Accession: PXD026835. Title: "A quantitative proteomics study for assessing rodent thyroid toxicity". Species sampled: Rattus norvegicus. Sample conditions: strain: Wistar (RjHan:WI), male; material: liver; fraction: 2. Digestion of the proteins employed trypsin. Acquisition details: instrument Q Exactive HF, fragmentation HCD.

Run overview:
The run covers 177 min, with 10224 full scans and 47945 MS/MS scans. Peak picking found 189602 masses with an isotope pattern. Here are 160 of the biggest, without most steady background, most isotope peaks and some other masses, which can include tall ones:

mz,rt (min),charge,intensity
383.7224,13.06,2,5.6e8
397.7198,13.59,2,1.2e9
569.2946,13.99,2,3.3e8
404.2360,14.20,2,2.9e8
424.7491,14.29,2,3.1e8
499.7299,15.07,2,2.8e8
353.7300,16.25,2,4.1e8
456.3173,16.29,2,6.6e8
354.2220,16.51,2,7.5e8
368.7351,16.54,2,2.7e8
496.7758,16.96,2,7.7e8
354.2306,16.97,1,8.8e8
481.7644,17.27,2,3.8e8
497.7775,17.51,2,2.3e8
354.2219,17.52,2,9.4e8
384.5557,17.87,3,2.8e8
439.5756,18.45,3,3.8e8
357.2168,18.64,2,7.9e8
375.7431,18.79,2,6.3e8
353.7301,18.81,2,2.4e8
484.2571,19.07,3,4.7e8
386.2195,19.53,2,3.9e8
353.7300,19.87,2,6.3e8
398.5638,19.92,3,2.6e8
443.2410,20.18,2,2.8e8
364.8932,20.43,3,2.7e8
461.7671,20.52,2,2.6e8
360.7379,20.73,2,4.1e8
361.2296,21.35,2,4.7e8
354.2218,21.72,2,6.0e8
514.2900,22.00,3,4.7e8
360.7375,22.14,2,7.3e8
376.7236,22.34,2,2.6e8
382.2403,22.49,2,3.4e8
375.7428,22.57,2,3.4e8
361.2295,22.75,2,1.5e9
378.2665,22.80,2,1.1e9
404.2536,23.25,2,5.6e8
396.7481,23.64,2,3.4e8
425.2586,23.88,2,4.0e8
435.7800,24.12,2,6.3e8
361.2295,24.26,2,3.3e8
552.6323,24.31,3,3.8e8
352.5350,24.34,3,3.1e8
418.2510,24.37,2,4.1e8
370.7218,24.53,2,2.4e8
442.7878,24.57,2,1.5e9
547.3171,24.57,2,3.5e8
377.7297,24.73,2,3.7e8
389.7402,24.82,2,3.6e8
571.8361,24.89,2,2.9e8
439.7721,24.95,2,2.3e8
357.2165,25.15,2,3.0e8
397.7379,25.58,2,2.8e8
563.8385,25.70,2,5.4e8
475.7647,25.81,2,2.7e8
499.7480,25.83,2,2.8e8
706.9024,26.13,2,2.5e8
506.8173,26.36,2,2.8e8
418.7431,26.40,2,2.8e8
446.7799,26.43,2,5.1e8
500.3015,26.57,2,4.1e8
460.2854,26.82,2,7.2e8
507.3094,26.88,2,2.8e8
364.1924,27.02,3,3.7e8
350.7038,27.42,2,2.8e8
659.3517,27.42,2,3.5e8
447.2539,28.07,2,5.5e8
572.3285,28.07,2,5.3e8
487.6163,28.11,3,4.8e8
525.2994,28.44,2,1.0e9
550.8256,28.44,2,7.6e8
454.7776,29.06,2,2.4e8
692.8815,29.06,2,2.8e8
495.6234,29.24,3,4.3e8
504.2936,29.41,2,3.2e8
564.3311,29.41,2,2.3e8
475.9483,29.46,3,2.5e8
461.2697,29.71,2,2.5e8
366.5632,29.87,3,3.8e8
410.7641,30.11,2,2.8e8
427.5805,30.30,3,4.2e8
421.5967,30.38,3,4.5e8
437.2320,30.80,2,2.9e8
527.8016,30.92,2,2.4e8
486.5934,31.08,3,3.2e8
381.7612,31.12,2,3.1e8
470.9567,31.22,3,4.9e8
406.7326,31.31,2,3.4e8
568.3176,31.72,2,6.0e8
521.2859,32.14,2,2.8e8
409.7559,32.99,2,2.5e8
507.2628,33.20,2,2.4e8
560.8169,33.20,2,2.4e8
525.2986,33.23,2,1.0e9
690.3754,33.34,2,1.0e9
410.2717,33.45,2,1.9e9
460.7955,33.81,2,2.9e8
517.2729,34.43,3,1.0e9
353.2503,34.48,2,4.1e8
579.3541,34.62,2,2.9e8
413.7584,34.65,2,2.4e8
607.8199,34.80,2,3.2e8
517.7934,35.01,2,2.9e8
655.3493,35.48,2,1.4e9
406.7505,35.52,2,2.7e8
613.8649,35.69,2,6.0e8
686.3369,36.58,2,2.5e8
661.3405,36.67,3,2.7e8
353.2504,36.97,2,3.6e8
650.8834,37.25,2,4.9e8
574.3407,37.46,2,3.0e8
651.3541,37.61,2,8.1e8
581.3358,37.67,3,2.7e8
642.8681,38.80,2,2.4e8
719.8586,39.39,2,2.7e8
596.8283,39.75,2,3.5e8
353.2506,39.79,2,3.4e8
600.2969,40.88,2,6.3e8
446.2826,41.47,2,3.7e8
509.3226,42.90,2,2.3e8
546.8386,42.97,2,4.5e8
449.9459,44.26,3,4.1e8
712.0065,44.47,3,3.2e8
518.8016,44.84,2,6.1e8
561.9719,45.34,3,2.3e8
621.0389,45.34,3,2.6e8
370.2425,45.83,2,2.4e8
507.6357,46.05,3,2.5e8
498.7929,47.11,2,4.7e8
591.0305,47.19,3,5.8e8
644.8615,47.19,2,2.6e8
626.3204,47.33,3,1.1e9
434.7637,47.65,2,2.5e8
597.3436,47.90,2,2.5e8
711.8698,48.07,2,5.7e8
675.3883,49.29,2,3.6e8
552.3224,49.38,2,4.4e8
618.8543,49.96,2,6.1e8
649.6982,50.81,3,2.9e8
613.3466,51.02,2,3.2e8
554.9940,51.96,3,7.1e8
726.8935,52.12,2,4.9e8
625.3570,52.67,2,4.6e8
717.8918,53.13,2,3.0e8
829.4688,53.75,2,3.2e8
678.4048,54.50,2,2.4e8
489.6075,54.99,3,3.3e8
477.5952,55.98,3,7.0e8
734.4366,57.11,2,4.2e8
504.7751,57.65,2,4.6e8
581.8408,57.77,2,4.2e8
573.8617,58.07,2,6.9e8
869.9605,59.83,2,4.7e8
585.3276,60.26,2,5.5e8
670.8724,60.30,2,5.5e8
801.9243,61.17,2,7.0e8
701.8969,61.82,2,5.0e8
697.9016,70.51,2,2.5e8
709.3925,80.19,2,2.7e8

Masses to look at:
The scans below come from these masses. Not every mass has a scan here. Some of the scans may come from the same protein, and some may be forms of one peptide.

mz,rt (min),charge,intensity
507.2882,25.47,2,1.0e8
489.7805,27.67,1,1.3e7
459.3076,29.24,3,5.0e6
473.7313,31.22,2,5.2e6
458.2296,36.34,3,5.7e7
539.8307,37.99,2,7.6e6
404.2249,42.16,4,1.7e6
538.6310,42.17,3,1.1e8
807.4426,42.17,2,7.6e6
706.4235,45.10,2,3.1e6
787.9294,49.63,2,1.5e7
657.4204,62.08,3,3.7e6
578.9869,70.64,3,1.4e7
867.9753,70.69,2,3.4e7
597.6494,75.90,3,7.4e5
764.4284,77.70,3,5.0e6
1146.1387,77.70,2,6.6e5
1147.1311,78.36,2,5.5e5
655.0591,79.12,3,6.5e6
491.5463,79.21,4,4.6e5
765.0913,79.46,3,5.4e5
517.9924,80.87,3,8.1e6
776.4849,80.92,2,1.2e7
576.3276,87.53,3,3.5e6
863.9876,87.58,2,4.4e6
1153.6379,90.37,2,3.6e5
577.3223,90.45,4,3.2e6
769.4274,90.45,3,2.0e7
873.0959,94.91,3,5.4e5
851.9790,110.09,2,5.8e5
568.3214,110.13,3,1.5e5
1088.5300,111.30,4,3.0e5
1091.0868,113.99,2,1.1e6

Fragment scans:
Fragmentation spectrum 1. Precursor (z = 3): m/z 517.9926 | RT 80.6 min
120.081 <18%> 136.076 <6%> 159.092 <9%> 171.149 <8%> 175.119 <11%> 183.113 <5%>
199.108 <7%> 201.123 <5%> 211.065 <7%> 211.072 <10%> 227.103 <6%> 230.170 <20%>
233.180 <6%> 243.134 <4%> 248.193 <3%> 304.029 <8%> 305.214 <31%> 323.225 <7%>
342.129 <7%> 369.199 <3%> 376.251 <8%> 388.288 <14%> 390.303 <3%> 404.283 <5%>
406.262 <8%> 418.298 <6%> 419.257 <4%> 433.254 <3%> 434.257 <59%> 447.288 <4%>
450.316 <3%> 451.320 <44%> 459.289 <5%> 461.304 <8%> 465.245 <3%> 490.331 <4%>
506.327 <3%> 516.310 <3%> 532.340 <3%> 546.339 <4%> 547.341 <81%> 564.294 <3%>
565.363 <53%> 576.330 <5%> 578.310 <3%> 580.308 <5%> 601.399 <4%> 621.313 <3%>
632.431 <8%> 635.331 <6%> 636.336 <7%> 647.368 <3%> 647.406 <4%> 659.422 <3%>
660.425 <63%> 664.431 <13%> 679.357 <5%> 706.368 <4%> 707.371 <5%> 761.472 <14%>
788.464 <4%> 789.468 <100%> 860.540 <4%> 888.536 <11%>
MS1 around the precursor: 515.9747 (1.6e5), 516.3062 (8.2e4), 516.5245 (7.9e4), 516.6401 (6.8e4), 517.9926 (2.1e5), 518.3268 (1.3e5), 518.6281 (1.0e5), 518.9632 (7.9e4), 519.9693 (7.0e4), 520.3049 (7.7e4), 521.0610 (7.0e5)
Best hit: (tmtpro)-ELLEVVNK(tmtpro)
ID confidence: secure, 99%
Interpreted peaks: y1 at 451.320 | y2 at 565.363 | y3 at 664.431 | b1 at 434.257 | b2 at 547.341 | b3 at 660.425 | b4 at 789.468 | b5 at 888.536 | y3-17 at 647.406 | a1 at 406.262 | a3 at 632.431 | a4 at 761.472 | a5 at 860.540 | LE internal at 243.134 | whole tag at 305.214

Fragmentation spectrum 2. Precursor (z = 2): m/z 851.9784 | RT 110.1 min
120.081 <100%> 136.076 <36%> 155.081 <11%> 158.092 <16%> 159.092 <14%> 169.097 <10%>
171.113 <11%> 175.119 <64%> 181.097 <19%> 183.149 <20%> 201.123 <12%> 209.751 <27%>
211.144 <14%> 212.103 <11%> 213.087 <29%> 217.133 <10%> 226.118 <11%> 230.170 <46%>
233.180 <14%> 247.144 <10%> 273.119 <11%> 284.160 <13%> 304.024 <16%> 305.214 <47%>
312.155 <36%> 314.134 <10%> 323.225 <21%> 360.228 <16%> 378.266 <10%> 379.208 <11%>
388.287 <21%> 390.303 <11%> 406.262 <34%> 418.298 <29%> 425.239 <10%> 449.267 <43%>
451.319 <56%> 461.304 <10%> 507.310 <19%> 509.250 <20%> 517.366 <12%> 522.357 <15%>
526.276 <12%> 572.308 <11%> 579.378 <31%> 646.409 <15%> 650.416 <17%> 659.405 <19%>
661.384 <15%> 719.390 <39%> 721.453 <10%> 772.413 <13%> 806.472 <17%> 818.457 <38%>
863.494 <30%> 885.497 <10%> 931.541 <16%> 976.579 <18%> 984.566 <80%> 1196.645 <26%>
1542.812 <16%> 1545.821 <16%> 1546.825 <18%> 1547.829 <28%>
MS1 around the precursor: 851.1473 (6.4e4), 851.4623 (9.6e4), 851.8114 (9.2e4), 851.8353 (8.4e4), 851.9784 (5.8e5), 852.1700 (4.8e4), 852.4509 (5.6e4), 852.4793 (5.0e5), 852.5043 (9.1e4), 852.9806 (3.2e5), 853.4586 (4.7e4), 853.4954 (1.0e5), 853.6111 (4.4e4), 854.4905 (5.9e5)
Best hit: (tmtpro)-TTPDVIFVFGFR
ID confidence: secure, 99%
Interpreted peaks: y1 at 175.119 | y3 at 379.208 | y4 at 526.276 | y6 at 772.413 | y7 at 885.497 | y8 at 984.566 | y10 at 1196.645 | b1 at 406.262 | b2 at 507.310 | b4 at 719.390 | b5 at 818.457 | b6 at 931.541 | y1-17 at 158.092 | y4-17 at 509.250 | a1 at 378.266 | PDV internal at 312.155 | TPD internal at 314.134 | VIF internal at 360.228 | PDVI internal at 425.239 | PDVIF internal at 572.308 | imm. F at 120.081 | whole tag at 305.214

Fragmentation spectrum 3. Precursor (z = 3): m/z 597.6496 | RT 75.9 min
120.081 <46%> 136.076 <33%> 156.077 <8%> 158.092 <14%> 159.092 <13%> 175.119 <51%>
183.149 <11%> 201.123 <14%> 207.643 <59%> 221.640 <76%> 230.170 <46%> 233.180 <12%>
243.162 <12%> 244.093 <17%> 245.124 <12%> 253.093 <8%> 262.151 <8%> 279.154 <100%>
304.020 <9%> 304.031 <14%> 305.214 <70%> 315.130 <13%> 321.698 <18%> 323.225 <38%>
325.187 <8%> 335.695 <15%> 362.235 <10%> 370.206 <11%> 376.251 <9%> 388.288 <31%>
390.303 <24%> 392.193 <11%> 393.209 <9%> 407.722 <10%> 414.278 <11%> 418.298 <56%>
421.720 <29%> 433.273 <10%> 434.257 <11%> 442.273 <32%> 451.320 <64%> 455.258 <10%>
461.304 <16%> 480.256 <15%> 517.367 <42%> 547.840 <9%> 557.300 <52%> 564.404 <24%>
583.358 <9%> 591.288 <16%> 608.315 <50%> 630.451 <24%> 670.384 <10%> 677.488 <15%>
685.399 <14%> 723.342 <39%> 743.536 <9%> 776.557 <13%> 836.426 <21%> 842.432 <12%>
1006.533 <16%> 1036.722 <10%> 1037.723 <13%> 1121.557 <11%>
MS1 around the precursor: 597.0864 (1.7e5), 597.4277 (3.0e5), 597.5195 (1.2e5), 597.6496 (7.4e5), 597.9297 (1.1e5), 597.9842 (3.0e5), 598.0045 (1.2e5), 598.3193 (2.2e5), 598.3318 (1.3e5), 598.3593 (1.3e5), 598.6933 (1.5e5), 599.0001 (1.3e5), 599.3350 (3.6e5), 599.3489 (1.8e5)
Best hit: (tmtpro)-HDLN(deam)GLIDQAFSR
ID confidence: secure, 99%
Interpreted peaks: y1 at 175.119 | y2 at 262.151 | y4 at 480.256 | y5 at 608.315 | y6 at 723.342 | y7 at 836.426 | y9 at 1006.533 | y10 at 1121.557 | b1 at 442.273 | b1(2+) at 221.640 | b2 at 557.300 | b2(2+) at 279.154 | b3 at 670.384 | b3(2+) at 335.695 | b4(2+) at 393.209 | b5 at 842.432 | b5(2+) at 421.720 | y1-17 at 158.092 | y2-17 at 245.124 | y3-17 at 392.193 | y5-17 at 591.288 | a1 at 414.278 | DQ internal at 244.093 | DQA internal at 315.130 | imm. F at 120.081 | whole tag at 305.214

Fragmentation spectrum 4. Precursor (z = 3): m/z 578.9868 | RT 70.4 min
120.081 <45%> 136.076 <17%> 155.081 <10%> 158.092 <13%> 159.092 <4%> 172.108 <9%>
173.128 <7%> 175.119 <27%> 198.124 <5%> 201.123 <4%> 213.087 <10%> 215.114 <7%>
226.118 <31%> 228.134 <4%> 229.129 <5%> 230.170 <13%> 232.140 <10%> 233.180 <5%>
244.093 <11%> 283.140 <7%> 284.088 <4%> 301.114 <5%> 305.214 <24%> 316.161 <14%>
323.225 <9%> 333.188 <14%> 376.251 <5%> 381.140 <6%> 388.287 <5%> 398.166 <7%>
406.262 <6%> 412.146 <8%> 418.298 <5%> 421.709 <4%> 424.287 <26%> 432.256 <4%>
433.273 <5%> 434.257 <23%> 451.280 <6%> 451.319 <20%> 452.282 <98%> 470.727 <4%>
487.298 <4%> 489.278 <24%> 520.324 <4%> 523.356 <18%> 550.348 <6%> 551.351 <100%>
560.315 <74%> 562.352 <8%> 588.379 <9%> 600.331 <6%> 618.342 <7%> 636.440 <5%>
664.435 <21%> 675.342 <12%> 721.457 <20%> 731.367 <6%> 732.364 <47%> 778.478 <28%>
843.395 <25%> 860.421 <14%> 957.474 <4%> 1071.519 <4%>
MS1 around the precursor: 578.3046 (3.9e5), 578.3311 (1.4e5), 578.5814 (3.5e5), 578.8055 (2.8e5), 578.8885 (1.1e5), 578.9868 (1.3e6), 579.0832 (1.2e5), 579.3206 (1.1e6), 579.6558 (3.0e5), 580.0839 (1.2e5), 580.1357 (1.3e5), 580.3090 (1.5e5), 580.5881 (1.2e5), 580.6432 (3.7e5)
Best hit: (tmtpro)-FVIGGPQGDAGVTGR
ID confidence: secure, 99%
Interpreted peaks: y1 at 175.119 | y2 at 232.140 | y3 at 333.188 | y4 at 432.256 | y5 at 489.278 | y6 at 560.315 | y7 at 675.342 | y8 at 732.364 | y9 at 860.421 | y10 at 957.474 | y12 at 1071.519 | b1 at 452.282 | b2 at 551.351 | b3 at 664.435 | b4 at 721.457 | b5 at 778.478 | y1-17 at 158.092 | y2-17 at 215.114 | y3-17 at 316.161 | y9-17 at 843.395 | y9-18(2+) at 421.709 | y10-17(2+) at 470.727 | a1 at 424.287 | a2 at 523.356 | a3 at 636.440 | GP internal at 155.081 | VT-28 internal at 173.128 | PQ-28 internal at 198.124 | VT internal at 201.123 | PQ internal at 226.118 | IGG internal at 228.134 | GDA internal at 244.093 | GPQ internal at 283.140 | QGD internal at 301.114 | PQGD internal at 398.166 | imm. F at 120.081 | whole tag at 305.214

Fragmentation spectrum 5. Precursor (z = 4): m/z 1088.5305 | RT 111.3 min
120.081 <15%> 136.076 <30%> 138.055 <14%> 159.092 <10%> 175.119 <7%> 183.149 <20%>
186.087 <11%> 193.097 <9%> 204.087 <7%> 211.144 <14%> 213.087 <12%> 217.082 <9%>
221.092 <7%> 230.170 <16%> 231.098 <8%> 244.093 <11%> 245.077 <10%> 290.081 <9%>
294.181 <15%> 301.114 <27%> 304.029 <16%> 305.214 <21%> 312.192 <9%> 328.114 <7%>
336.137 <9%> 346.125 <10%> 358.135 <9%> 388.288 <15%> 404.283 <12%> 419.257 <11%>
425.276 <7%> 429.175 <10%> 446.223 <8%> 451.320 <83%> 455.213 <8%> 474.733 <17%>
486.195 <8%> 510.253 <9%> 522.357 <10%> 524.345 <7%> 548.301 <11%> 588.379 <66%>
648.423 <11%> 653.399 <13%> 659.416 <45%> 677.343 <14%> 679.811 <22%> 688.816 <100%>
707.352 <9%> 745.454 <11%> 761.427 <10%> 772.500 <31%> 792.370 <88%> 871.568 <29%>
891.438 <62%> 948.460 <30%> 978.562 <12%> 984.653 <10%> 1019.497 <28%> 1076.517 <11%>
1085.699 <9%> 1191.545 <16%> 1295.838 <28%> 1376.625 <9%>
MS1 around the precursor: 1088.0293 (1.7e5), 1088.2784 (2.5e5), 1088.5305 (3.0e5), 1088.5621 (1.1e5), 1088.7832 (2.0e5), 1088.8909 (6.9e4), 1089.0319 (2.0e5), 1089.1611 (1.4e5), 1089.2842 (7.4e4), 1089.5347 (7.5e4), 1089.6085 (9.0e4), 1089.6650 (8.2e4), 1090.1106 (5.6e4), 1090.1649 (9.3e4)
Best hit: (tmtpro)-NEEDVGAGDQGLMFGYATDETEEC(cam)MPLTIVLAHK(tmtpro) isolated at M+2
ID confidence: secure, 99%
Interpreted peaks: y1 at 451.320 | y2 at 588.379 | y3 at 659.416 | y4 at 772.500 | y5 at 871.568 | y6 at 984.653 | y7 at 1085.699 | y9 at 1295.838 | y9(2+) at 648.423 | b1 at 419.257 | b2 at 548.301 | b3 at 677.343 | b4 at 792.370 | b5 at 891.438 | b6 at 948.460 | b7 at 1019.497 | b8 at 1076.517 | b9 at 1191.545 | b11 at 1376.625 | PL-28 internal at 183.149 | QG internal at 186.087 | GY-28 internal at 193.097 | PL internal at 211.144 | ET-18 internal at 213.087 | TD internal at 217.082 | GY internal at 221.092 | ET internal at 231.098 | DQ internal at 244.093 | ED internal at 245.077 | EC(cam) internal at 290.081 | PLT-18 internal at 294.181 | GDQ internal at 301.114 | PLT internal at 312.192 | TDE-18 internal at 328.114 | MFG internal at 336.137 | TDE internal at 346.125 | GDQG internal at 358.135 | PLTI internal at 425.276 | PLTIV internal at 524.345 | imm. F at 120.081 | imm. Y at 136.076 | whole tag at 305.214

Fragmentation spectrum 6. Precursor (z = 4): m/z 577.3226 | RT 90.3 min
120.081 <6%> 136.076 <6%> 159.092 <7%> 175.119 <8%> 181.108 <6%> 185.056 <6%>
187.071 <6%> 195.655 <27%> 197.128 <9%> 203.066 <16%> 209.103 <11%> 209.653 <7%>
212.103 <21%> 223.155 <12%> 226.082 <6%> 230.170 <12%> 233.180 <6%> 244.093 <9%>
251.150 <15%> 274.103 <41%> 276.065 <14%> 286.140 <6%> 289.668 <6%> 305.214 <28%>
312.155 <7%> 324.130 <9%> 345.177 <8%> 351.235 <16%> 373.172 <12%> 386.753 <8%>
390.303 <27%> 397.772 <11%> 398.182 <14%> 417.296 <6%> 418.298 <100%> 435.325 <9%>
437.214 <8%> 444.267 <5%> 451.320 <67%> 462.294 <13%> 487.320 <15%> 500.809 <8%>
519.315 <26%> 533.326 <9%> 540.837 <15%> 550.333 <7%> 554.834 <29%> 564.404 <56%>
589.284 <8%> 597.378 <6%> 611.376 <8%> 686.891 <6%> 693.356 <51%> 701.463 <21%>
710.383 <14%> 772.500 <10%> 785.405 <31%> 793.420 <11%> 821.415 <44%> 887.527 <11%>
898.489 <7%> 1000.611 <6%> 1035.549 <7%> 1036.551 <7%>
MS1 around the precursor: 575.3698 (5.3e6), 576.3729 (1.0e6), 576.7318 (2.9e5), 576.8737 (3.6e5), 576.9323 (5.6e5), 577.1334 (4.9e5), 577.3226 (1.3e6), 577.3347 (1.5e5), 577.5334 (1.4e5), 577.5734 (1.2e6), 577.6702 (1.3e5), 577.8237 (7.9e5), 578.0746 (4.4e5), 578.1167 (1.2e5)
Best hit: (tmtpro)-IC(cam)DQISDAVLDAHLK(tmtpro)
ID confidence: secure, 99%
Interpreted peaks: y1 at 451.320 | y2 at 564.404 | y3 at 701.463 | y3(2+) at 351.235 | y4 at 772.500 | y4(2+) at 386.753 | y5 at 887.527 | y5(2+) at 444.267 | y6 at 1000.611 | y6(2+) at 500.809 | y10(2+) at 686.891 | b1 at 418.298 | b3 at 693.356 | b4 at 821.415 | a1 at 390.303 | a4 at 793.420 | AH-28 internal at 181.108 | SD-18 internal at 185.056 | DA internal at 187.071 | SD internal at 203.066 | AH internal at 209.103 | HL-28 internal at 223.155 | DQ internal at 244.093 | HL internal at 251.150 | SDA internal at 274.103 | C(cam)D internal at 276.065 | DAV internal at 286.140 | DAH internal at 324.130 | SDAV internal at 373.172 | LDAH internal at 437.214 | whole tag at 305.214

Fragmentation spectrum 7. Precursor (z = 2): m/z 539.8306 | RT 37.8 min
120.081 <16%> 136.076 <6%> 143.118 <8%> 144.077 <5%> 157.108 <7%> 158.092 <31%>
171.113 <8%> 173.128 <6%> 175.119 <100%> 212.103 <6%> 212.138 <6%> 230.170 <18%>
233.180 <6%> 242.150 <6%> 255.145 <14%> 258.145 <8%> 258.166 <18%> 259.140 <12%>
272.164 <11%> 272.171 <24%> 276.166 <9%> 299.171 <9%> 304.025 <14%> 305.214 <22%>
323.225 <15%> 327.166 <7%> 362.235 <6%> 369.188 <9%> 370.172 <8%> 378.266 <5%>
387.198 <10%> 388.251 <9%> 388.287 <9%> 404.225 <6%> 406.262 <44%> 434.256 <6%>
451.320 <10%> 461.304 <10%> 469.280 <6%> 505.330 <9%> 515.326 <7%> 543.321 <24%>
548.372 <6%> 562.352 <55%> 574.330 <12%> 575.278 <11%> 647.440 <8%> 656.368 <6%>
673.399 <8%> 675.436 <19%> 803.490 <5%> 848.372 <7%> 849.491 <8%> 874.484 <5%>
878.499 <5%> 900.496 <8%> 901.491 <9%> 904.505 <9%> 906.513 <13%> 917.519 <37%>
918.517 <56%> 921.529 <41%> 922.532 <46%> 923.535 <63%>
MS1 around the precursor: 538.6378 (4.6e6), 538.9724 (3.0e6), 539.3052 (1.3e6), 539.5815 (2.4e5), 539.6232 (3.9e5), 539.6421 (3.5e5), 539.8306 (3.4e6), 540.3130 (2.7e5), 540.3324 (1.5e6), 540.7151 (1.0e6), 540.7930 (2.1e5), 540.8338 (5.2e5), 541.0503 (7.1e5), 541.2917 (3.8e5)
Best hit: (tmtpro)-TVGLQTR
ID confidence: secure, 99%
Interpreted peaks: y1 at 175.119 | y2 at 276.166 | y3 at 404.225 | y5 at 574.330 | y6 at 673.399 | b1 at 406.262 | b2 at 505.330 | b3 at 562.352 | b4 at 675.436 | b5 at 803.490 | y1-18 at 157.108 | y1-17 at 158.092 | y2-17 at 259.140 | y3-17 at 387.198 | y6-17 at 656.368 | a1 at 378.266 | a4 at 647.440 | GLQ internal at 299.171 | whole tag at 305.214

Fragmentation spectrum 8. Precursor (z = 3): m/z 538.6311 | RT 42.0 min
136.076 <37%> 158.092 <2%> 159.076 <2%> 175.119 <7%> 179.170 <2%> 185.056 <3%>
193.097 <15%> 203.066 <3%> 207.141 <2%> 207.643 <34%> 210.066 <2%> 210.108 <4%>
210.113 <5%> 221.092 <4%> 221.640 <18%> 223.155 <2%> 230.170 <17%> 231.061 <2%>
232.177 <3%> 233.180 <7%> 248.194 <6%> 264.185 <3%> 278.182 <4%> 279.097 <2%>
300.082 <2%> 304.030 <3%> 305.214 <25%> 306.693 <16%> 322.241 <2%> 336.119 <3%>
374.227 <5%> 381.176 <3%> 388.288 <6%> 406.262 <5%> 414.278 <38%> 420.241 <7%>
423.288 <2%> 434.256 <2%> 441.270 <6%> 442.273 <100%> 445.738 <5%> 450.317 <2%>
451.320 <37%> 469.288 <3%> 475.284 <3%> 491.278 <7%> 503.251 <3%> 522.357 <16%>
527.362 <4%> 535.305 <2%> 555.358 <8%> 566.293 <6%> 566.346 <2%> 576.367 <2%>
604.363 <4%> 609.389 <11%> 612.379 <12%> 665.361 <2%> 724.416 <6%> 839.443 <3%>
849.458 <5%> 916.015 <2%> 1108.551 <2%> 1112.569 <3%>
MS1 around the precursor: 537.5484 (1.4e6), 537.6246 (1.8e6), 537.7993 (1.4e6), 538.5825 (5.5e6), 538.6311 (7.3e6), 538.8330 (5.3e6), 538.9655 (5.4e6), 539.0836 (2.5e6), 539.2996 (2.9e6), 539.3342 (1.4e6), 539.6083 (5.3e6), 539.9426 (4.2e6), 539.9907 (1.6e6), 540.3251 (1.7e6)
Best hit: (tmtpro)-HIGYDDSAK(tmtpro)
ID confidence: secure, 99%
Interpreted peaks: y1 at 451.320 | y2 at 522.357 | y3 at 609.389 | y4 at 724.416 | y5 at 839.443 | b1 at 442.273 | b1(2+) at 221.640 | b2 at 555.358 | b2(2+) at 278.182 | b3 at 612.379 | b3(2+) at 306.693 | b5(2+) at 445.738 | b6(2+) at 503.251 | a1 at 414.278 | a2 at 527.362 | SA internal at 159.076 | DS-18 internal at 185.056 | GY-28 internal at 193.097 | DS internal at 203.066 | GY internal at 221.092 | DD internal at 231.061 | YD internal at 279.097 | GYD internal at 336.119 | imm. Y at 136.076 | whole tag at 305.214

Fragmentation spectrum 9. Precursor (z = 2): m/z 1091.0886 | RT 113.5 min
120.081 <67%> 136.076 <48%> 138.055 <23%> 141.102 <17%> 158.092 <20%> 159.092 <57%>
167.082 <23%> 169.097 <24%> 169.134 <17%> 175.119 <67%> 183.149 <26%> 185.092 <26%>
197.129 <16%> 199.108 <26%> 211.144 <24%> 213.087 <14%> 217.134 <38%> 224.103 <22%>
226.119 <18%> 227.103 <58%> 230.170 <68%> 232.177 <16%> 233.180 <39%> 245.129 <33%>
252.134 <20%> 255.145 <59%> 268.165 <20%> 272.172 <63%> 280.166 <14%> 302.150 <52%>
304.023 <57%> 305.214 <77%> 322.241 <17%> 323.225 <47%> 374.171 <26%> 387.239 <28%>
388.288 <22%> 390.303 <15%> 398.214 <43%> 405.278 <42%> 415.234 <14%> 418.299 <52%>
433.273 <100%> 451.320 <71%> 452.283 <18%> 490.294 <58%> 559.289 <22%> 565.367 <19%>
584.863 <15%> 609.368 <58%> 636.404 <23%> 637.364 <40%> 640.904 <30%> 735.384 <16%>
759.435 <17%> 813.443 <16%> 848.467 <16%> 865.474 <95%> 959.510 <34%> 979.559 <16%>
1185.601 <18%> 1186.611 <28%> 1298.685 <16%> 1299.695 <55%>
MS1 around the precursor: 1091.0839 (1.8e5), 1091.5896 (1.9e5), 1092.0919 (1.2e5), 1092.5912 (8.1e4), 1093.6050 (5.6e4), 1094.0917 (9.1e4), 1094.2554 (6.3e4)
Best hit: no reliable match

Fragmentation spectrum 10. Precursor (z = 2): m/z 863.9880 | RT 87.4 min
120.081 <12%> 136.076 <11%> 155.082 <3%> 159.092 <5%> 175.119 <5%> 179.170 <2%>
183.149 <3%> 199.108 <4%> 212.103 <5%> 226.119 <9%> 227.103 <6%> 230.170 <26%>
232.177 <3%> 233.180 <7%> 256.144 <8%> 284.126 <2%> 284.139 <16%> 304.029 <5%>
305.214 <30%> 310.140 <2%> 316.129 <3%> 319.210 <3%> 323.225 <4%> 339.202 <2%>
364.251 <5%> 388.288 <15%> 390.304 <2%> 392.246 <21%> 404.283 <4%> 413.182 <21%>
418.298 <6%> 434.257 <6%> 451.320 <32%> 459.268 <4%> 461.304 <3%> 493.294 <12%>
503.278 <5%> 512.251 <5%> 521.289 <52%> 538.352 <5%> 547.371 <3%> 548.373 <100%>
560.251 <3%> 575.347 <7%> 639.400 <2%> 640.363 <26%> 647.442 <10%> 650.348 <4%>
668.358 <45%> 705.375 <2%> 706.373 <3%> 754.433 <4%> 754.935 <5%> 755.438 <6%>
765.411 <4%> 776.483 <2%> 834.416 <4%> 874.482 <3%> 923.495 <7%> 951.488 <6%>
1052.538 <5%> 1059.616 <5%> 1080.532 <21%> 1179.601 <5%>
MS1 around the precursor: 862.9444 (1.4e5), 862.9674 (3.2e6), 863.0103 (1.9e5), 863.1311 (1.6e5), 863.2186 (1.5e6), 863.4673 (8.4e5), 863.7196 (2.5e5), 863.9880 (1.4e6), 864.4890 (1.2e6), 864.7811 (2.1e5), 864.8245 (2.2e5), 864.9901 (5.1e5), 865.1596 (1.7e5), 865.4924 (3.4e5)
Best hit: (tmtpro)-SEFPWEVPK(tmtpro)
ID confidence: secure, 99%
Interpreted peaks: y1 at 451.320 | y2 at 548.373 | y3 at 647.442 | y4 at 776.483 | y6 at 1059.616 | b1 at 392.246 | b2 at 521.289 | b3 at 668.358 | b4 at 765.411 | b5 at 951.488 | b6 at 1080.532 | b7 at 1179.601 | b2-18 at 503.278 | b3-18 at 650.348 | a1 at 364.251 | a2 at 493.294 | a3 at 640.363 | a5 at 923.495 | a6 at 1052.538 | PW-28 internal at 256.144 | PW internal at 284.139 | WE internal at 316.129 | PWE internal at 413.182 | PWEV internal at 512.251 | EFPW internal at 560.251 | imm. F at 120.081 | imm. W at 159.092 | whole tag at 305.214

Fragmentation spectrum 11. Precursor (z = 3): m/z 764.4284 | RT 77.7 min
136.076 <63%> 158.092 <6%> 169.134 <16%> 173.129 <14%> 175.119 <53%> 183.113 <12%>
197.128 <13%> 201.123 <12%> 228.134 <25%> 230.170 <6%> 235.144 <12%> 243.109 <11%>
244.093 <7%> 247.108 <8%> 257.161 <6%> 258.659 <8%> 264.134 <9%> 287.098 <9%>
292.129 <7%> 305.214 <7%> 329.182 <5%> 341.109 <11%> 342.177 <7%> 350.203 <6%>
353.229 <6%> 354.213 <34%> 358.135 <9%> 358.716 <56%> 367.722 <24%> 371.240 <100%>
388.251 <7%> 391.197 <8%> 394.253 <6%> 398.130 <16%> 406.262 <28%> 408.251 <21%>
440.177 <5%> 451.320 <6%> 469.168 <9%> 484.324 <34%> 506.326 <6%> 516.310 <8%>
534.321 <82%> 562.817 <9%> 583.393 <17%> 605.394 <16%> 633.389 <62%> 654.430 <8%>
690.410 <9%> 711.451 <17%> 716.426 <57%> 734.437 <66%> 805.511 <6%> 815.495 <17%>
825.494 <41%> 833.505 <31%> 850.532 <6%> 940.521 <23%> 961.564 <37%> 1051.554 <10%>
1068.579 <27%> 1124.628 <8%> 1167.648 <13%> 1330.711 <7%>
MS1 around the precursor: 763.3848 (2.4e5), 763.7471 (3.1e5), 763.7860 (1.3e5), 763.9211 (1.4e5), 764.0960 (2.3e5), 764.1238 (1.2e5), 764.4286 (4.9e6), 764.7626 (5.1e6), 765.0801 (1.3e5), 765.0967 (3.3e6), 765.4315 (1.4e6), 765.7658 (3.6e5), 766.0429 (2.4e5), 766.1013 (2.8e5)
Best hit: (tmtpro)-TQVTVQYVQDNGAVIPVR
ID confidence: secure, 99%
Interpreted peaks: y1 at 175.119 | y3 at 371.240 | y4 at 484.324 | y5 at 583.393 | y6 at 654.430 | y7 at 711.451 | y8 at 825.494 | y9 at 940.521 | y10 at 1068.579 | y11 at 1167.648 | y12 at 1330.711 | b1 at 406.262 | b2 at 534.321 | b3 at 633.389 | b4 at 734.437 | b5 at 833.505 | b6 at 961.564 | b7 at 1124.628 | y1-17 at 158.092 | y2-17 at 257.161 | y3-18 at 353.229 | y3-17 at 354.213 | y10-17 at 1051.554 | b2-18 at 516.310 | b4-18 at 716.426 | b5-18 at 815.495 | a2 at 506.326 | a3 at 605.394 | a5 at 805.511 | PV-28 internal at 169.134 | VT-28 internal at 173.129 | VT-18 internal at 183.113 | PV internal at 197.128 | VT internal at 201.123 | QV internal at 228.134 | NGA internal at 243.109 | QD internal at 244.093 | QY-28 internal at 264.134 | DNG internal at 287.098 | QY internal at 292.129 | QVT internal at 329.182 | NGAV internal at 342.177 | QDN internal at 358.135 | VQY internal at 391.197 | imm. Y at 136.076 | whole tag at 305.214

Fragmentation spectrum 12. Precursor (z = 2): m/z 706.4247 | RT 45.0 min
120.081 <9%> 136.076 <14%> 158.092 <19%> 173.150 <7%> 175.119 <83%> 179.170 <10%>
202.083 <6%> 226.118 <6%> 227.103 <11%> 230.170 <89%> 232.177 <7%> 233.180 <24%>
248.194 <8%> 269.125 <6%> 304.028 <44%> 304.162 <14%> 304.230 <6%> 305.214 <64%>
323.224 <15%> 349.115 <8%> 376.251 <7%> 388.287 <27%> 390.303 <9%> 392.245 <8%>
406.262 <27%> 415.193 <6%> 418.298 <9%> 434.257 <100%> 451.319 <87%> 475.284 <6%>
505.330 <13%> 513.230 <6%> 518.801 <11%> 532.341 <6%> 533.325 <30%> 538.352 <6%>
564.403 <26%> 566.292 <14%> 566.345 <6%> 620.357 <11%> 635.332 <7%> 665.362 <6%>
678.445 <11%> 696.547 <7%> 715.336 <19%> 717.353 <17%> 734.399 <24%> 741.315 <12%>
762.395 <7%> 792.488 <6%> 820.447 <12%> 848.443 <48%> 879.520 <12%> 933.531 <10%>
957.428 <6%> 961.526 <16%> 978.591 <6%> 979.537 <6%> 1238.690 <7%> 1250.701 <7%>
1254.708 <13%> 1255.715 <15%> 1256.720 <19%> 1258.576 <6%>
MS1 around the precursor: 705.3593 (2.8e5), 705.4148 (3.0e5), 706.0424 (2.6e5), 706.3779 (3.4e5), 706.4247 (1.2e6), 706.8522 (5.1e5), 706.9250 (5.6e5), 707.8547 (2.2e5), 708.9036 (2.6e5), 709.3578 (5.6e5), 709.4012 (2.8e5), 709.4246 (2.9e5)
Best hit: (tmtpro)-EVSNNIK(tmtpro)
ID confidence: secure, 99%
Interpreted peaks: y1 at 451.319 | y2 at 564.403 | y3 at 678.445 | y4 at 792.488 | y5 at 879.520 | y6 at 978.591 | b1 at 434.257 | b2 at 533.325 | b3 at 620.357 | b4 at 734.399 | b5 at 848.443 | b6 at 961.526 | a1 at 406.262 | a2 at 505.330 | a5 at 820.447 | a6 at 933.531 | VSNN internal at 415.193 | whole tag at 305.214

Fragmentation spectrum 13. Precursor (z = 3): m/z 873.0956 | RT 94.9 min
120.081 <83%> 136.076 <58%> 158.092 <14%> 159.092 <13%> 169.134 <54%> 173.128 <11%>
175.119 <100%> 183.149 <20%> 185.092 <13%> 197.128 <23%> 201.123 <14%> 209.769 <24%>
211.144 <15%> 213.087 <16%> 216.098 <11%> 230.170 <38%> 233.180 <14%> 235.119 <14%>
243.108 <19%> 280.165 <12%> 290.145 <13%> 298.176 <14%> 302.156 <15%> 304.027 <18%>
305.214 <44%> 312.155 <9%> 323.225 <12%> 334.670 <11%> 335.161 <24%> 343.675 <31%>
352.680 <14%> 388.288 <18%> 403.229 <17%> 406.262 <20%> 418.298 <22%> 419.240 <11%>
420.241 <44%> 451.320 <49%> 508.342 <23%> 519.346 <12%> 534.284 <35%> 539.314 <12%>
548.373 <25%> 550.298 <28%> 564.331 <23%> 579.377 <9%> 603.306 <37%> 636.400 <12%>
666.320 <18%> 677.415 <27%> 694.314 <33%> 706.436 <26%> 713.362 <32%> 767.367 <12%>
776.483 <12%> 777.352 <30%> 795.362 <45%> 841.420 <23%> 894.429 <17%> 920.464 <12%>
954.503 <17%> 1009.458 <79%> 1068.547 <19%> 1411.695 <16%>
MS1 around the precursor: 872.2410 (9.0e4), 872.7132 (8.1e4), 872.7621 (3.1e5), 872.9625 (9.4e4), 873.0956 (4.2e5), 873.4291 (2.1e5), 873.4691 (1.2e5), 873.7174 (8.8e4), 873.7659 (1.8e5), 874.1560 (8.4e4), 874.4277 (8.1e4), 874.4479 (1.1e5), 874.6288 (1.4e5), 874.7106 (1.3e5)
Best hit: (tmtpro)-DNC(cam)TVDPVTNQNLQYFLDR isolated at M+1
ID confidence: secure, 99%
Interpreted peaks: y1 at 175.119 | y2 at 290.145 | y3 at 403.229 | y4 at 550.298 | y5 at 713.362 | y6 at 841.420 | y7 at 954.503 | y8 at 1068.547 | y11 at 1411.695 | b1 at 420.241 | b2 at 534.284 | b3 at 694.314 | b4 at 795.362 | b5 at 894.429 | b6 at 1009.458 | y1-17 at 158.092 | b4-18 at 777.352 | a3 at 666.320 | a4 at 767.367 | PV-28 internal at 169.134 | TV-28 internal at 173.128 | DP-28 internal at 185.092 | PV internal at 197.128 | TV internal at 201.123 | DP internal at 213.087 | TN internal at 216.098 | NQ internal at 243.108 | PVT-18 internal at 280.165 | PVT internal at 298.176 | VDP internal at 312.155 | imm. F at 120.081 | imm. Y at 136.076 | whole tag at 305.214

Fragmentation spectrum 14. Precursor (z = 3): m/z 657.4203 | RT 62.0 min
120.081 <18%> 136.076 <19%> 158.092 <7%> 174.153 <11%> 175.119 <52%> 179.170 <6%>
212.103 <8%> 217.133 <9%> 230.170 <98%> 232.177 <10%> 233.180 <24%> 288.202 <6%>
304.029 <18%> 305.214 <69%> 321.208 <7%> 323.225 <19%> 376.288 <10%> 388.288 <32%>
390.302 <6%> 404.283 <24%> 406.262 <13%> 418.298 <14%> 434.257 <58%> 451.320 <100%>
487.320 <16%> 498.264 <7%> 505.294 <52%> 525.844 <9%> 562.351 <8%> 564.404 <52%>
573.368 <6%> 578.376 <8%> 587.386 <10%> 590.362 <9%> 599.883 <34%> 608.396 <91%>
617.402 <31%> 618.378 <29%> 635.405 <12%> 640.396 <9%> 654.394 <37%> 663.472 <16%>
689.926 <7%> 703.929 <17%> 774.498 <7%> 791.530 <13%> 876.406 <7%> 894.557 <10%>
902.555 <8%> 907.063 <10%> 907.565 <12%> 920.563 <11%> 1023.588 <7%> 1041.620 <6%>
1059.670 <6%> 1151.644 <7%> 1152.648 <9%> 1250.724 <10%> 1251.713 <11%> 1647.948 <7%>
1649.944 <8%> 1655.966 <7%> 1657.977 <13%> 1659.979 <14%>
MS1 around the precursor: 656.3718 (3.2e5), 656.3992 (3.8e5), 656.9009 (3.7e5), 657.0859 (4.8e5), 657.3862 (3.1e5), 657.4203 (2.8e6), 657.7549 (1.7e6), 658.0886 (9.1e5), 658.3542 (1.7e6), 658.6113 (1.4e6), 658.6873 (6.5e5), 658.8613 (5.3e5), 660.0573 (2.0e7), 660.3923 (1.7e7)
Best hit: (tmtpro)-EALK(tmtpro)EQVIK(tmtpro)
ID confidence: secure, 99%
Interpreted peaks: y1 at 451.320 | y2 at 564.404 | y3 at 663.472 | y4 at 791.530 | b1 at 434.257 | b2 at 505.294 | b3 at 618.378 | b4(2+) at 525.844 | b5(2+) at 590.362 | b6(2+) at 654.394 | b7(2+) at 703.929 | y4-17 at 774.498 | y5-18 at 902.555 | a1 at 406.262 | whole tag at 305.214

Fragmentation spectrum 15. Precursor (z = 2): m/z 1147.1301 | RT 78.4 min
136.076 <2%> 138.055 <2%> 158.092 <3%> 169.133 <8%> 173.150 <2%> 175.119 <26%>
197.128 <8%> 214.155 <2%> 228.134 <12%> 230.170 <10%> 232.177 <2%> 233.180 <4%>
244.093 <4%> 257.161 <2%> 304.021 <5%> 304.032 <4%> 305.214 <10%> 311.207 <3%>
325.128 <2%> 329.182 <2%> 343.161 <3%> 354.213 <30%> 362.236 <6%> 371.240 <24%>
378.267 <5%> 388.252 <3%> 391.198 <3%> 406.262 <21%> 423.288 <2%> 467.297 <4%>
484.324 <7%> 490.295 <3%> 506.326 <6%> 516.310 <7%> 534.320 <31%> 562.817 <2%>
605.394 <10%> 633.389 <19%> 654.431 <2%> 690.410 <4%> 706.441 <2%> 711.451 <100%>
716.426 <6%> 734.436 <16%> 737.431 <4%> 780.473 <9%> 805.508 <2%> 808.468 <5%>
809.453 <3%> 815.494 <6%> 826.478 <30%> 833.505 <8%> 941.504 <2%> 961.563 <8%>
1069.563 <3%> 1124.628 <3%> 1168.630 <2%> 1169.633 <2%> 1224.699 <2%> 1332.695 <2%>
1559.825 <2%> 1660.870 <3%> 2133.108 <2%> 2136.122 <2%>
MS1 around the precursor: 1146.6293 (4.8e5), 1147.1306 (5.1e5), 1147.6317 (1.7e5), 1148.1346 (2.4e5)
Best hit: (tmtpro)-TQVTVQYVQDN(deam)GAVIPVR isolated at M+1
ID confidence: probable, 90%
Interpreted peaks: y1 at 175.119 | y3 at 371.240 | y4 at 484.324 | y6 at 654.431 | y7 at 711.451 | y8 at 826.478 | y9 at 941.504 | y10 at 1069.563 | y11 at 1168.630 | b1 at 406.262 | b2 at 534.320 | b3 at 633.389 | b4 at 734.436 | b5 at 833.505 | b6 at 961.563 | b7 at 1124.628 | y1-17 at 158.092 | y2-17 at 257.161 | y3-17 at 354.213 | y4-17 at 467.297 | y8-17 at 809.453 | b2-18 at 516.310 | b4-18 at 716.426 | b5-18 at 815.494 | a1 at 378.267 | a2 at 506.326 | a3 at 605.394 | a4 at 706.441 | a5 at 805.508 | PV-28 internal at 169.133 | PV internal at 197.128 | QV internal at 228.134 | QD internal at 244.093 | QVT internal at 329.182 | VQD internal at 343.161 | VQY internal at 391.198 | imm. Y at 136.076 | whole tag at 305.214 | y11 iso1 at 1169.633

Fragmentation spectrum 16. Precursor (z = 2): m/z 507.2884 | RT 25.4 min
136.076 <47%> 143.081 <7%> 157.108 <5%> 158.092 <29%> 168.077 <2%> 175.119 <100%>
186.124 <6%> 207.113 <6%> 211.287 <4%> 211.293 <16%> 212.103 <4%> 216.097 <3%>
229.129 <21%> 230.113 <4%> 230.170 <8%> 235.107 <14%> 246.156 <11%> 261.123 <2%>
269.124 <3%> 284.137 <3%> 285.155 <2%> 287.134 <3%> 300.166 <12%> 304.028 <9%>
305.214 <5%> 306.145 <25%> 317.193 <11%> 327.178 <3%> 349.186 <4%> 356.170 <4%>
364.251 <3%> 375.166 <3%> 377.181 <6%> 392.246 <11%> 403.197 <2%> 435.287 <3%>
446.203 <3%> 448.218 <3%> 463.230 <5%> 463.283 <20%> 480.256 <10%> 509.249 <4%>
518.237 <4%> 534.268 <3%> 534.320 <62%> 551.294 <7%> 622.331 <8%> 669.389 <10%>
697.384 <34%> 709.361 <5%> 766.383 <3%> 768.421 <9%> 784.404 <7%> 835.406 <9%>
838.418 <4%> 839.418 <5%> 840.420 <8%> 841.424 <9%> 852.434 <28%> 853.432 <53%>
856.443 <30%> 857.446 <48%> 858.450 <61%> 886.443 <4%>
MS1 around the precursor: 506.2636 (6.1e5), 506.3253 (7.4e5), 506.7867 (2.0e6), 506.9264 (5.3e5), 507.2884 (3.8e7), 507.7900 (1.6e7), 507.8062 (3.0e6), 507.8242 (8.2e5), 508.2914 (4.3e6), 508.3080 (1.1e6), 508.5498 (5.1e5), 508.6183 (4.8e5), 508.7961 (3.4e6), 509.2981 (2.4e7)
Best hit: (tmtpro)-SAAYAAR
ID confidence: secure, 99%
Interpreted peaks: y1 at 175.119 | y2 at 246.156 | y3 at 317.193 | y4 at 480.256 | y5 at 551.294 | y6 at 622.331 | b1 at 392.246 | b2 at 463.283 | b3 at 534.320 | b4 at 697.384 | b5 at 768.421 | y1-18 at 157.108 | y1-17 at 158.092 | y2-17 at 229.129 | y3-17 at 300.166 | y4-17 at 463.230 | y5-17 at 534.268 | a1 at 364.251 | a2 at 435.287 | a4 at 669.389 | AA internal at 143.081 | AY-28 internal at 207.113 | AY internal at 235.107 | AAY internal at 306.145 | AAYA internal at 377.181 | imm. Y at 136.076 | whole tag at 305.214

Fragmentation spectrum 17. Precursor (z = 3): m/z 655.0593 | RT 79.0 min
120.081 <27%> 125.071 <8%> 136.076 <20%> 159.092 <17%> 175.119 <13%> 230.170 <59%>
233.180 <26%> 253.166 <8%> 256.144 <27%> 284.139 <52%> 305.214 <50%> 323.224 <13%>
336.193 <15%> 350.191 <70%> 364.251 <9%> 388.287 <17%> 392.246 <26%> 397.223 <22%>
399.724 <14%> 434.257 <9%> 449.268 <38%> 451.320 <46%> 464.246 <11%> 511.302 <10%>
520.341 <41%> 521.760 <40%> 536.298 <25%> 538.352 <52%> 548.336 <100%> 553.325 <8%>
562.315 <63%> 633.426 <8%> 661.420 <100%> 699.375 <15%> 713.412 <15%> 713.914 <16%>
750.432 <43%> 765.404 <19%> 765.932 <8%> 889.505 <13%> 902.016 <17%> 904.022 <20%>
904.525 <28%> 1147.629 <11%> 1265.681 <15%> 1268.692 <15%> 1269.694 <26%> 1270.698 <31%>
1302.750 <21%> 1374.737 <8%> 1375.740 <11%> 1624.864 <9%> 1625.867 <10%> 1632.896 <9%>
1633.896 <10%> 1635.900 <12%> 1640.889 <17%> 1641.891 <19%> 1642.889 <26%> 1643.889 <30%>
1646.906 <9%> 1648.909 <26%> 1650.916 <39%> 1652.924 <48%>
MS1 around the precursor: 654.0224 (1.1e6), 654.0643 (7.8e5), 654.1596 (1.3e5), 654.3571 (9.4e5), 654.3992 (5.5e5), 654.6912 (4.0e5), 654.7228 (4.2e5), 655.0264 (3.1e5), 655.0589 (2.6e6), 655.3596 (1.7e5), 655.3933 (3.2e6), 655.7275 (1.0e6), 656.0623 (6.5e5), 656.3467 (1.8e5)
Best hit: (tmtpro)-SGVLPWLRPDSK(tmtpro)
ID confidence: secure, 99%
Interpreted peaks: y1 at 451.320 | y2 at 538.352 | y4 at 750.432 | y8 at 1302.750 | b1 at 392.246 | b2 at 449.268 | b3 at 548.336 | b4 at 661.420 | b10(2+) at 713.412 | y5-17 at 889.505 | a1 at 364.251 | a3 at 520.341 | a4 at 633.426 | LPW internal at 397.223 | PWLR internal at 553.325 | PWLRPD internal at 765.404 | imm. W at 159.092 | whole tag at 305.214 | b10(2+) iso1 at 713.914

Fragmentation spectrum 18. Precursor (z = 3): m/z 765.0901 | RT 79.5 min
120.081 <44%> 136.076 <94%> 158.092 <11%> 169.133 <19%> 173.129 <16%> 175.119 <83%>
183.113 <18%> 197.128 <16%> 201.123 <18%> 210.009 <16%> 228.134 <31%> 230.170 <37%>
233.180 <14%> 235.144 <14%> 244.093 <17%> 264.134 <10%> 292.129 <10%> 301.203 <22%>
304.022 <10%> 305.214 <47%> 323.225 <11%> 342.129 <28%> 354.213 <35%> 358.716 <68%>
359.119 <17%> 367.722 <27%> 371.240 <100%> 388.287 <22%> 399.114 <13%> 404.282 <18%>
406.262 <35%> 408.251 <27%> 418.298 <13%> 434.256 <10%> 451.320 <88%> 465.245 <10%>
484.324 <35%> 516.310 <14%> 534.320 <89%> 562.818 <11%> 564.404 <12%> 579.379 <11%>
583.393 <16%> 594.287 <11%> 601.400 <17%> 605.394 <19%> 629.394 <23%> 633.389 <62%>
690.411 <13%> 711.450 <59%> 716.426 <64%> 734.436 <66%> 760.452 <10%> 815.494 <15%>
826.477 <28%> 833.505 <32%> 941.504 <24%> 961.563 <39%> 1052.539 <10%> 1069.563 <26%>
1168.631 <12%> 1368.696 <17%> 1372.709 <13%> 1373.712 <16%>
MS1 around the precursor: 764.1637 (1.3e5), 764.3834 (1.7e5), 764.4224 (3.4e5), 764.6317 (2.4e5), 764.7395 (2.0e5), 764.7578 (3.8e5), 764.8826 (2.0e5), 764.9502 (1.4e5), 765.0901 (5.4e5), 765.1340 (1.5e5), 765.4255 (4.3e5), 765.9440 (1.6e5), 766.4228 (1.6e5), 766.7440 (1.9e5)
Best hit: (tmtpro)-TQVTVQYVQDN(deam)GAVIPVR isolated at M+1
ID confidence: probable, 90%
Interpreted peaks: y1 at 175.119 | y3 at 371.240 | y4 at 484.324 | y5 at 583.393 | y7 at 711.450 | y8 at 826.477 | y9 at 941.504 | y10 at 1069.563 | y11 at 1168.631 | b1 at 406.262 | b2 at 534.320 | b3 at 633.389 | b4 at 734.436 | b5 at 833.505 | b6 at 961.563 | y1-17 at 158.092 | y3-17 at 354.213 | y10-17 at 1052.539 | b2-18 at 516.310 | b4-18 at 716.426 | b5-18 at 815.494 | a3 at 605.394 | PV-28 internal at 169.133 | VT-28 internal at 173.129 | VT-18 internal at 183.113 | PV internal at 197.128 | VT internal at 201.123 | QV internal at 228.134 | QD internal at 244.093 | QY-28 internal at 264.134 | QY internal at 292.129 | QDN(deam) internal at 359.119 | imm. Y at 136.076 | whole tag at 305.214

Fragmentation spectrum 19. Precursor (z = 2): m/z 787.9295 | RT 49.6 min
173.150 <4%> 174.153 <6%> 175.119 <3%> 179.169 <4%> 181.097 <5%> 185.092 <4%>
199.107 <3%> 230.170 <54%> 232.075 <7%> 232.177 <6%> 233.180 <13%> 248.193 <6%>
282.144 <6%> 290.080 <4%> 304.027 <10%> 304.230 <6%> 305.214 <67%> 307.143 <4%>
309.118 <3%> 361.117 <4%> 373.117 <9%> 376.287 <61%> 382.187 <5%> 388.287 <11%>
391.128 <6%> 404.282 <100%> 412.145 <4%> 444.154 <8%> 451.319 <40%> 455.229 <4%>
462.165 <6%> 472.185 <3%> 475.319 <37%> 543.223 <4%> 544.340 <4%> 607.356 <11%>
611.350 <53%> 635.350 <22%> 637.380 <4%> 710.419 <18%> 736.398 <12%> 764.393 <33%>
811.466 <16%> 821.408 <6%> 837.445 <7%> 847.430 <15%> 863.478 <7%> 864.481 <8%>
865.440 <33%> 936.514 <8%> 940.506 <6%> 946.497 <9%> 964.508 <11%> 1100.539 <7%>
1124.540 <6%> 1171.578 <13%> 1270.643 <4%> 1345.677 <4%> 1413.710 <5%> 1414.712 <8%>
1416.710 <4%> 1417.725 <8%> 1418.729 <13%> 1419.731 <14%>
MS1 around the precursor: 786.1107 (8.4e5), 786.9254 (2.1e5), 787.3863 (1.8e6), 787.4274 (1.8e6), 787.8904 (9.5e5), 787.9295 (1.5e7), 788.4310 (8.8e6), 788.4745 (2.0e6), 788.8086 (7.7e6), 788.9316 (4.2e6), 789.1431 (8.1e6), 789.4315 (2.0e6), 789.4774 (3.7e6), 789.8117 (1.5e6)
Best hit: (tmtpro)-VAC(cam)ETVC(cam)K(tmtpro)
ID confidence: secure, 99%
Interpreted peaks: y1 at 451.319 | y2 at 611.350 | y3 at 710.419 | y4 at 811.466 | y5 at 940.506 | y6 at 1100.539 | y7 at 1171.578 | b1 at 404.282 | b2 at 475.319 | b3 at 635.350 | b4 at 764.393 | b5 at 865.440 | b6 at 964.508 | b7 at 1124.540 | b5-18 at 847.430 | b6-18 at 946.497 | a1 at 376.287 | a3 at 607.356 | a4 at 736.398 | a5 at 837.445 | a6 at 936.514 | AC(cam) internal at 232.075 | C(cam)E internal at 290.080 | AC(cam)E internal at 361.117 | C(cam)ET-18 internal at 373.117 | C(cam)ET internal at 391.128 | AC(cam)ET internal at 462.165 | whole tag at 305.214

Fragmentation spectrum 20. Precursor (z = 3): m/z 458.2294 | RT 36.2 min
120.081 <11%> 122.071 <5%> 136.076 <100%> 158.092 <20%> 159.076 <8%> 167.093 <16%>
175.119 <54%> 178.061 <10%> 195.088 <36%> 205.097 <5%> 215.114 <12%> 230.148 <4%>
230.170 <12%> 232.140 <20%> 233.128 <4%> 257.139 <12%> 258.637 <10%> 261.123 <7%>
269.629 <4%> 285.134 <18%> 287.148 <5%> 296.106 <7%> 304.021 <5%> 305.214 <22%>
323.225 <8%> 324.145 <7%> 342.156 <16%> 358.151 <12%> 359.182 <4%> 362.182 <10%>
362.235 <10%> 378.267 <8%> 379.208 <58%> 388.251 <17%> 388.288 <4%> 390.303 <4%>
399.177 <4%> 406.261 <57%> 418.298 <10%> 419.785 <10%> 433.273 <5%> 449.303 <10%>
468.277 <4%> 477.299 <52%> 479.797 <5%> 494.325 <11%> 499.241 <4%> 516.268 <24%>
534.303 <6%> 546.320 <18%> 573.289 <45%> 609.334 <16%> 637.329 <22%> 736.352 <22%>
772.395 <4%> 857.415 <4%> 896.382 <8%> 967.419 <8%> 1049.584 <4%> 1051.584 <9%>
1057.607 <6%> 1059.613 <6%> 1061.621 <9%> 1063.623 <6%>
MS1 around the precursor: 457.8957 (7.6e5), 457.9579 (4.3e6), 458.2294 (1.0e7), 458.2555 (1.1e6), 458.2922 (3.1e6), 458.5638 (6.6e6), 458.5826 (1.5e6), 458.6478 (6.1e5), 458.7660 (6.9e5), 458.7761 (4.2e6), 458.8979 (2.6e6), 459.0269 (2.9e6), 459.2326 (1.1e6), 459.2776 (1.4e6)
Best hit: (tmtpro)-TAC(cam)YGHFGR
ID confidence: secure, 99%
Interpreted peaks: y1 at 175.119 | y2 at 232.140 | y3 at 379.208 | y4 at 516.268 | y4(2+) at 258.637 | y5 at 573.289 | y5(2+) at 287.148 | y6 at 736.352 | y7 at 896.382 | y8 at 967.419 | b1 at 406.261 | b2 at 477.299 | b3 at 637.329 | b5 at 857.415 | y1-17 at 158.092 | y2-17 at 215.114 | y3-17 at 362.182 | y4-17 at 499.241 | a1 at 378.267 | a2 at 449.303 | a3 at 609.334 | GH-28 internal at 167.093 | GH internal at 195.088 | FG internal at 205.097 | HF-28 internal at 257.139 | HF internal at 285.134 | GHF internal at 342.156 | YGH internal at 358.151 | GHFG internal at 399.177 | imm. F at 120.081 | imm. Y at 136.076 | whole tag at 305.214

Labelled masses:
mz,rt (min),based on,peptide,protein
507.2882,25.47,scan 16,(tmtpro)-SAAYAAR,Mat1a (or a close relative)
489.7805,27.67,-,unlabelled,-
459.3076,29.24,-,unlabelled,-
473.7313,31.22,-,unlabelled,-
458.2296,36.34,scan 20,(tmtpro)-TAC(cam)YGHFGR,Mat1a
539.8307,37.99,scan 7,(tmtpro)-TVGLQTR,Hsd17b12
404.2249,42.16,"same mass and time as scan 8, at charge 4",(tmtpro)-HIGYDDSAK(tmtpro),Mat1a
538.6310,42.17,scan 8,(tmtpro)-HIGYDDSAK(tmtpro),Mat1a
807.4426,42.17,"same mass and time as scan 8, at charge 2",(tmtpro)-HIGYDDSAK(tmtpro),Mat1a
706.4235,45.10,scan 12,(tmtpro)-EVSNNIK(tmtpro),Hsd17b12
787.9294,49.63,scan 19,(tmtpro)-VAC(cam)ETVC(cam)K(tmtpro),Mat1a
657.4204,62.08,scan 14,(tmtpro)-EALK(tmtpro)EQVIK(tmtpro),Mat1a
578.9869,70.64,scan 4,(tmtpro)-FVIGGPQGDAGVTGR,Mat1a
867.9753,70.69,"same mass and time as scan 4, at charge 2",(tmtpro)-FVIGGPQGDAGVTGR,Mat1a
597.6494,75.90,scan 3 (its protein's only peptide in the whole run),(tmtpro)-HDLN(deam)GLIDQAFSR,Thnsl2 (rests on one peptide)
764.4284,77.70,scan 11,(tmtpro)-TQVTVQYVQDNGAVIPVR,Mat1a
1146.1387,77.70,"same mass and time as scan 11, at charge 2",(tmtpro)-TQVTVQYVQDNGAVIPVR,Mat1a
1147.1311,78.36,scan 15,(tmtpro)-TQVTVQYVQDN(deam)GAVIPVR isolated at M+1,Mat1a
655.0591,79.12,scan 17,(tmtpro)-SGVLPWLRPDSK(tmtpro),Mat1a
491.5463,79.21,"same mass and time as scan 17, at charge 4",(tmtpro)-SGVLPWLRPDSK(tmtpro),Mat1a
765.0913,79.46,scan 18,(tmtpro)-TQVTVQYVQDN(deam)GAVIPVR isolated at M+1,Mat1a
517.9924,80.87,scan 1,(tmtpro)-ELLEVVNK(tmtpro),Mat1a
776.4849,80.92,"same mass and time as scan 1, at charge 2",(tmtpro)-ELLEVVNK(tmtpro),Mat1a
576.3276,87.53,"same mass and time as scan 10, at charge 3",(tmtpro)-SEFPWEVPK(tmtpro),Mat1a
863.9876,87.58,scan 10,(tmtpro)-SEFPWEVPK(tmtpro),Mat1a
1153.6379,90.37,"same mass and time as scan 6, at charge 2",(tmtpro)-IC(cam)DQISDAVLDAHLK(tmtpro),Mat1a
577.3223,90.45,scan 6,(tmtpro)-IC(cam)DQISDAVLDAHLK(tmtpro),Mat1a
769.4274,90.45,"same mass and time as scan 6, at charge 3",(tmtpro)-IC(cam)DQISDAVLDAHLK(tmtpro),Mat1a
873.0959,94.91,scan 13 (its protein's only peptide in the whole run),(tmtpro)-DNC(cam)TVDPVTNQNLQYFLDR isolated at M+1,Pdk4 (rests on one peptide)
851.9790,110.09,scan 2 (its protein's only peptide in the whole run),(tmtpro)-TTPDVIFVFGFR,Rps24 (rests on one peptide)
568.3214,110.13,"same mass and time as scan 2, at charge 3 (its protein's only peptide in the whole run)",(tmtpro)-TTPDVIFVFGFR,Rps24 (rests on one peptide)
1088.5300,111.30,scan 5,(tmtpro)-NEEDVGAGDQGLMFGYATDETEEC(cam)MPLTIVLAHK(tmtpro) isolated at M+2,Mat1a
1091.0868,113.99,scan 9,unlabelled,-

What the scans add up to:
- Scans 1, 4, 5, 6, 8, 10, 11, 14, 15, 16, 17, 18, 19 and 20: 12 peptides of S-adenosylmethionine synthase isoform type-1 (Mat1a, P13444). These scans cover residues 34-48, 55-62, 90-98, 127-160, 171-200, 221-229, 251-265, 294-300, 346-353 and 376-393 of its 397 residues. 1 of the peptides could also come from a close relative.
- Scans 7 and 12: 2 peptides of Very-long-chain 3-oxoacyl-CoA reductase (Hsd17b12, Q6P7R8). These scans cover residues 89-95 and 262-268 of its 312 residues.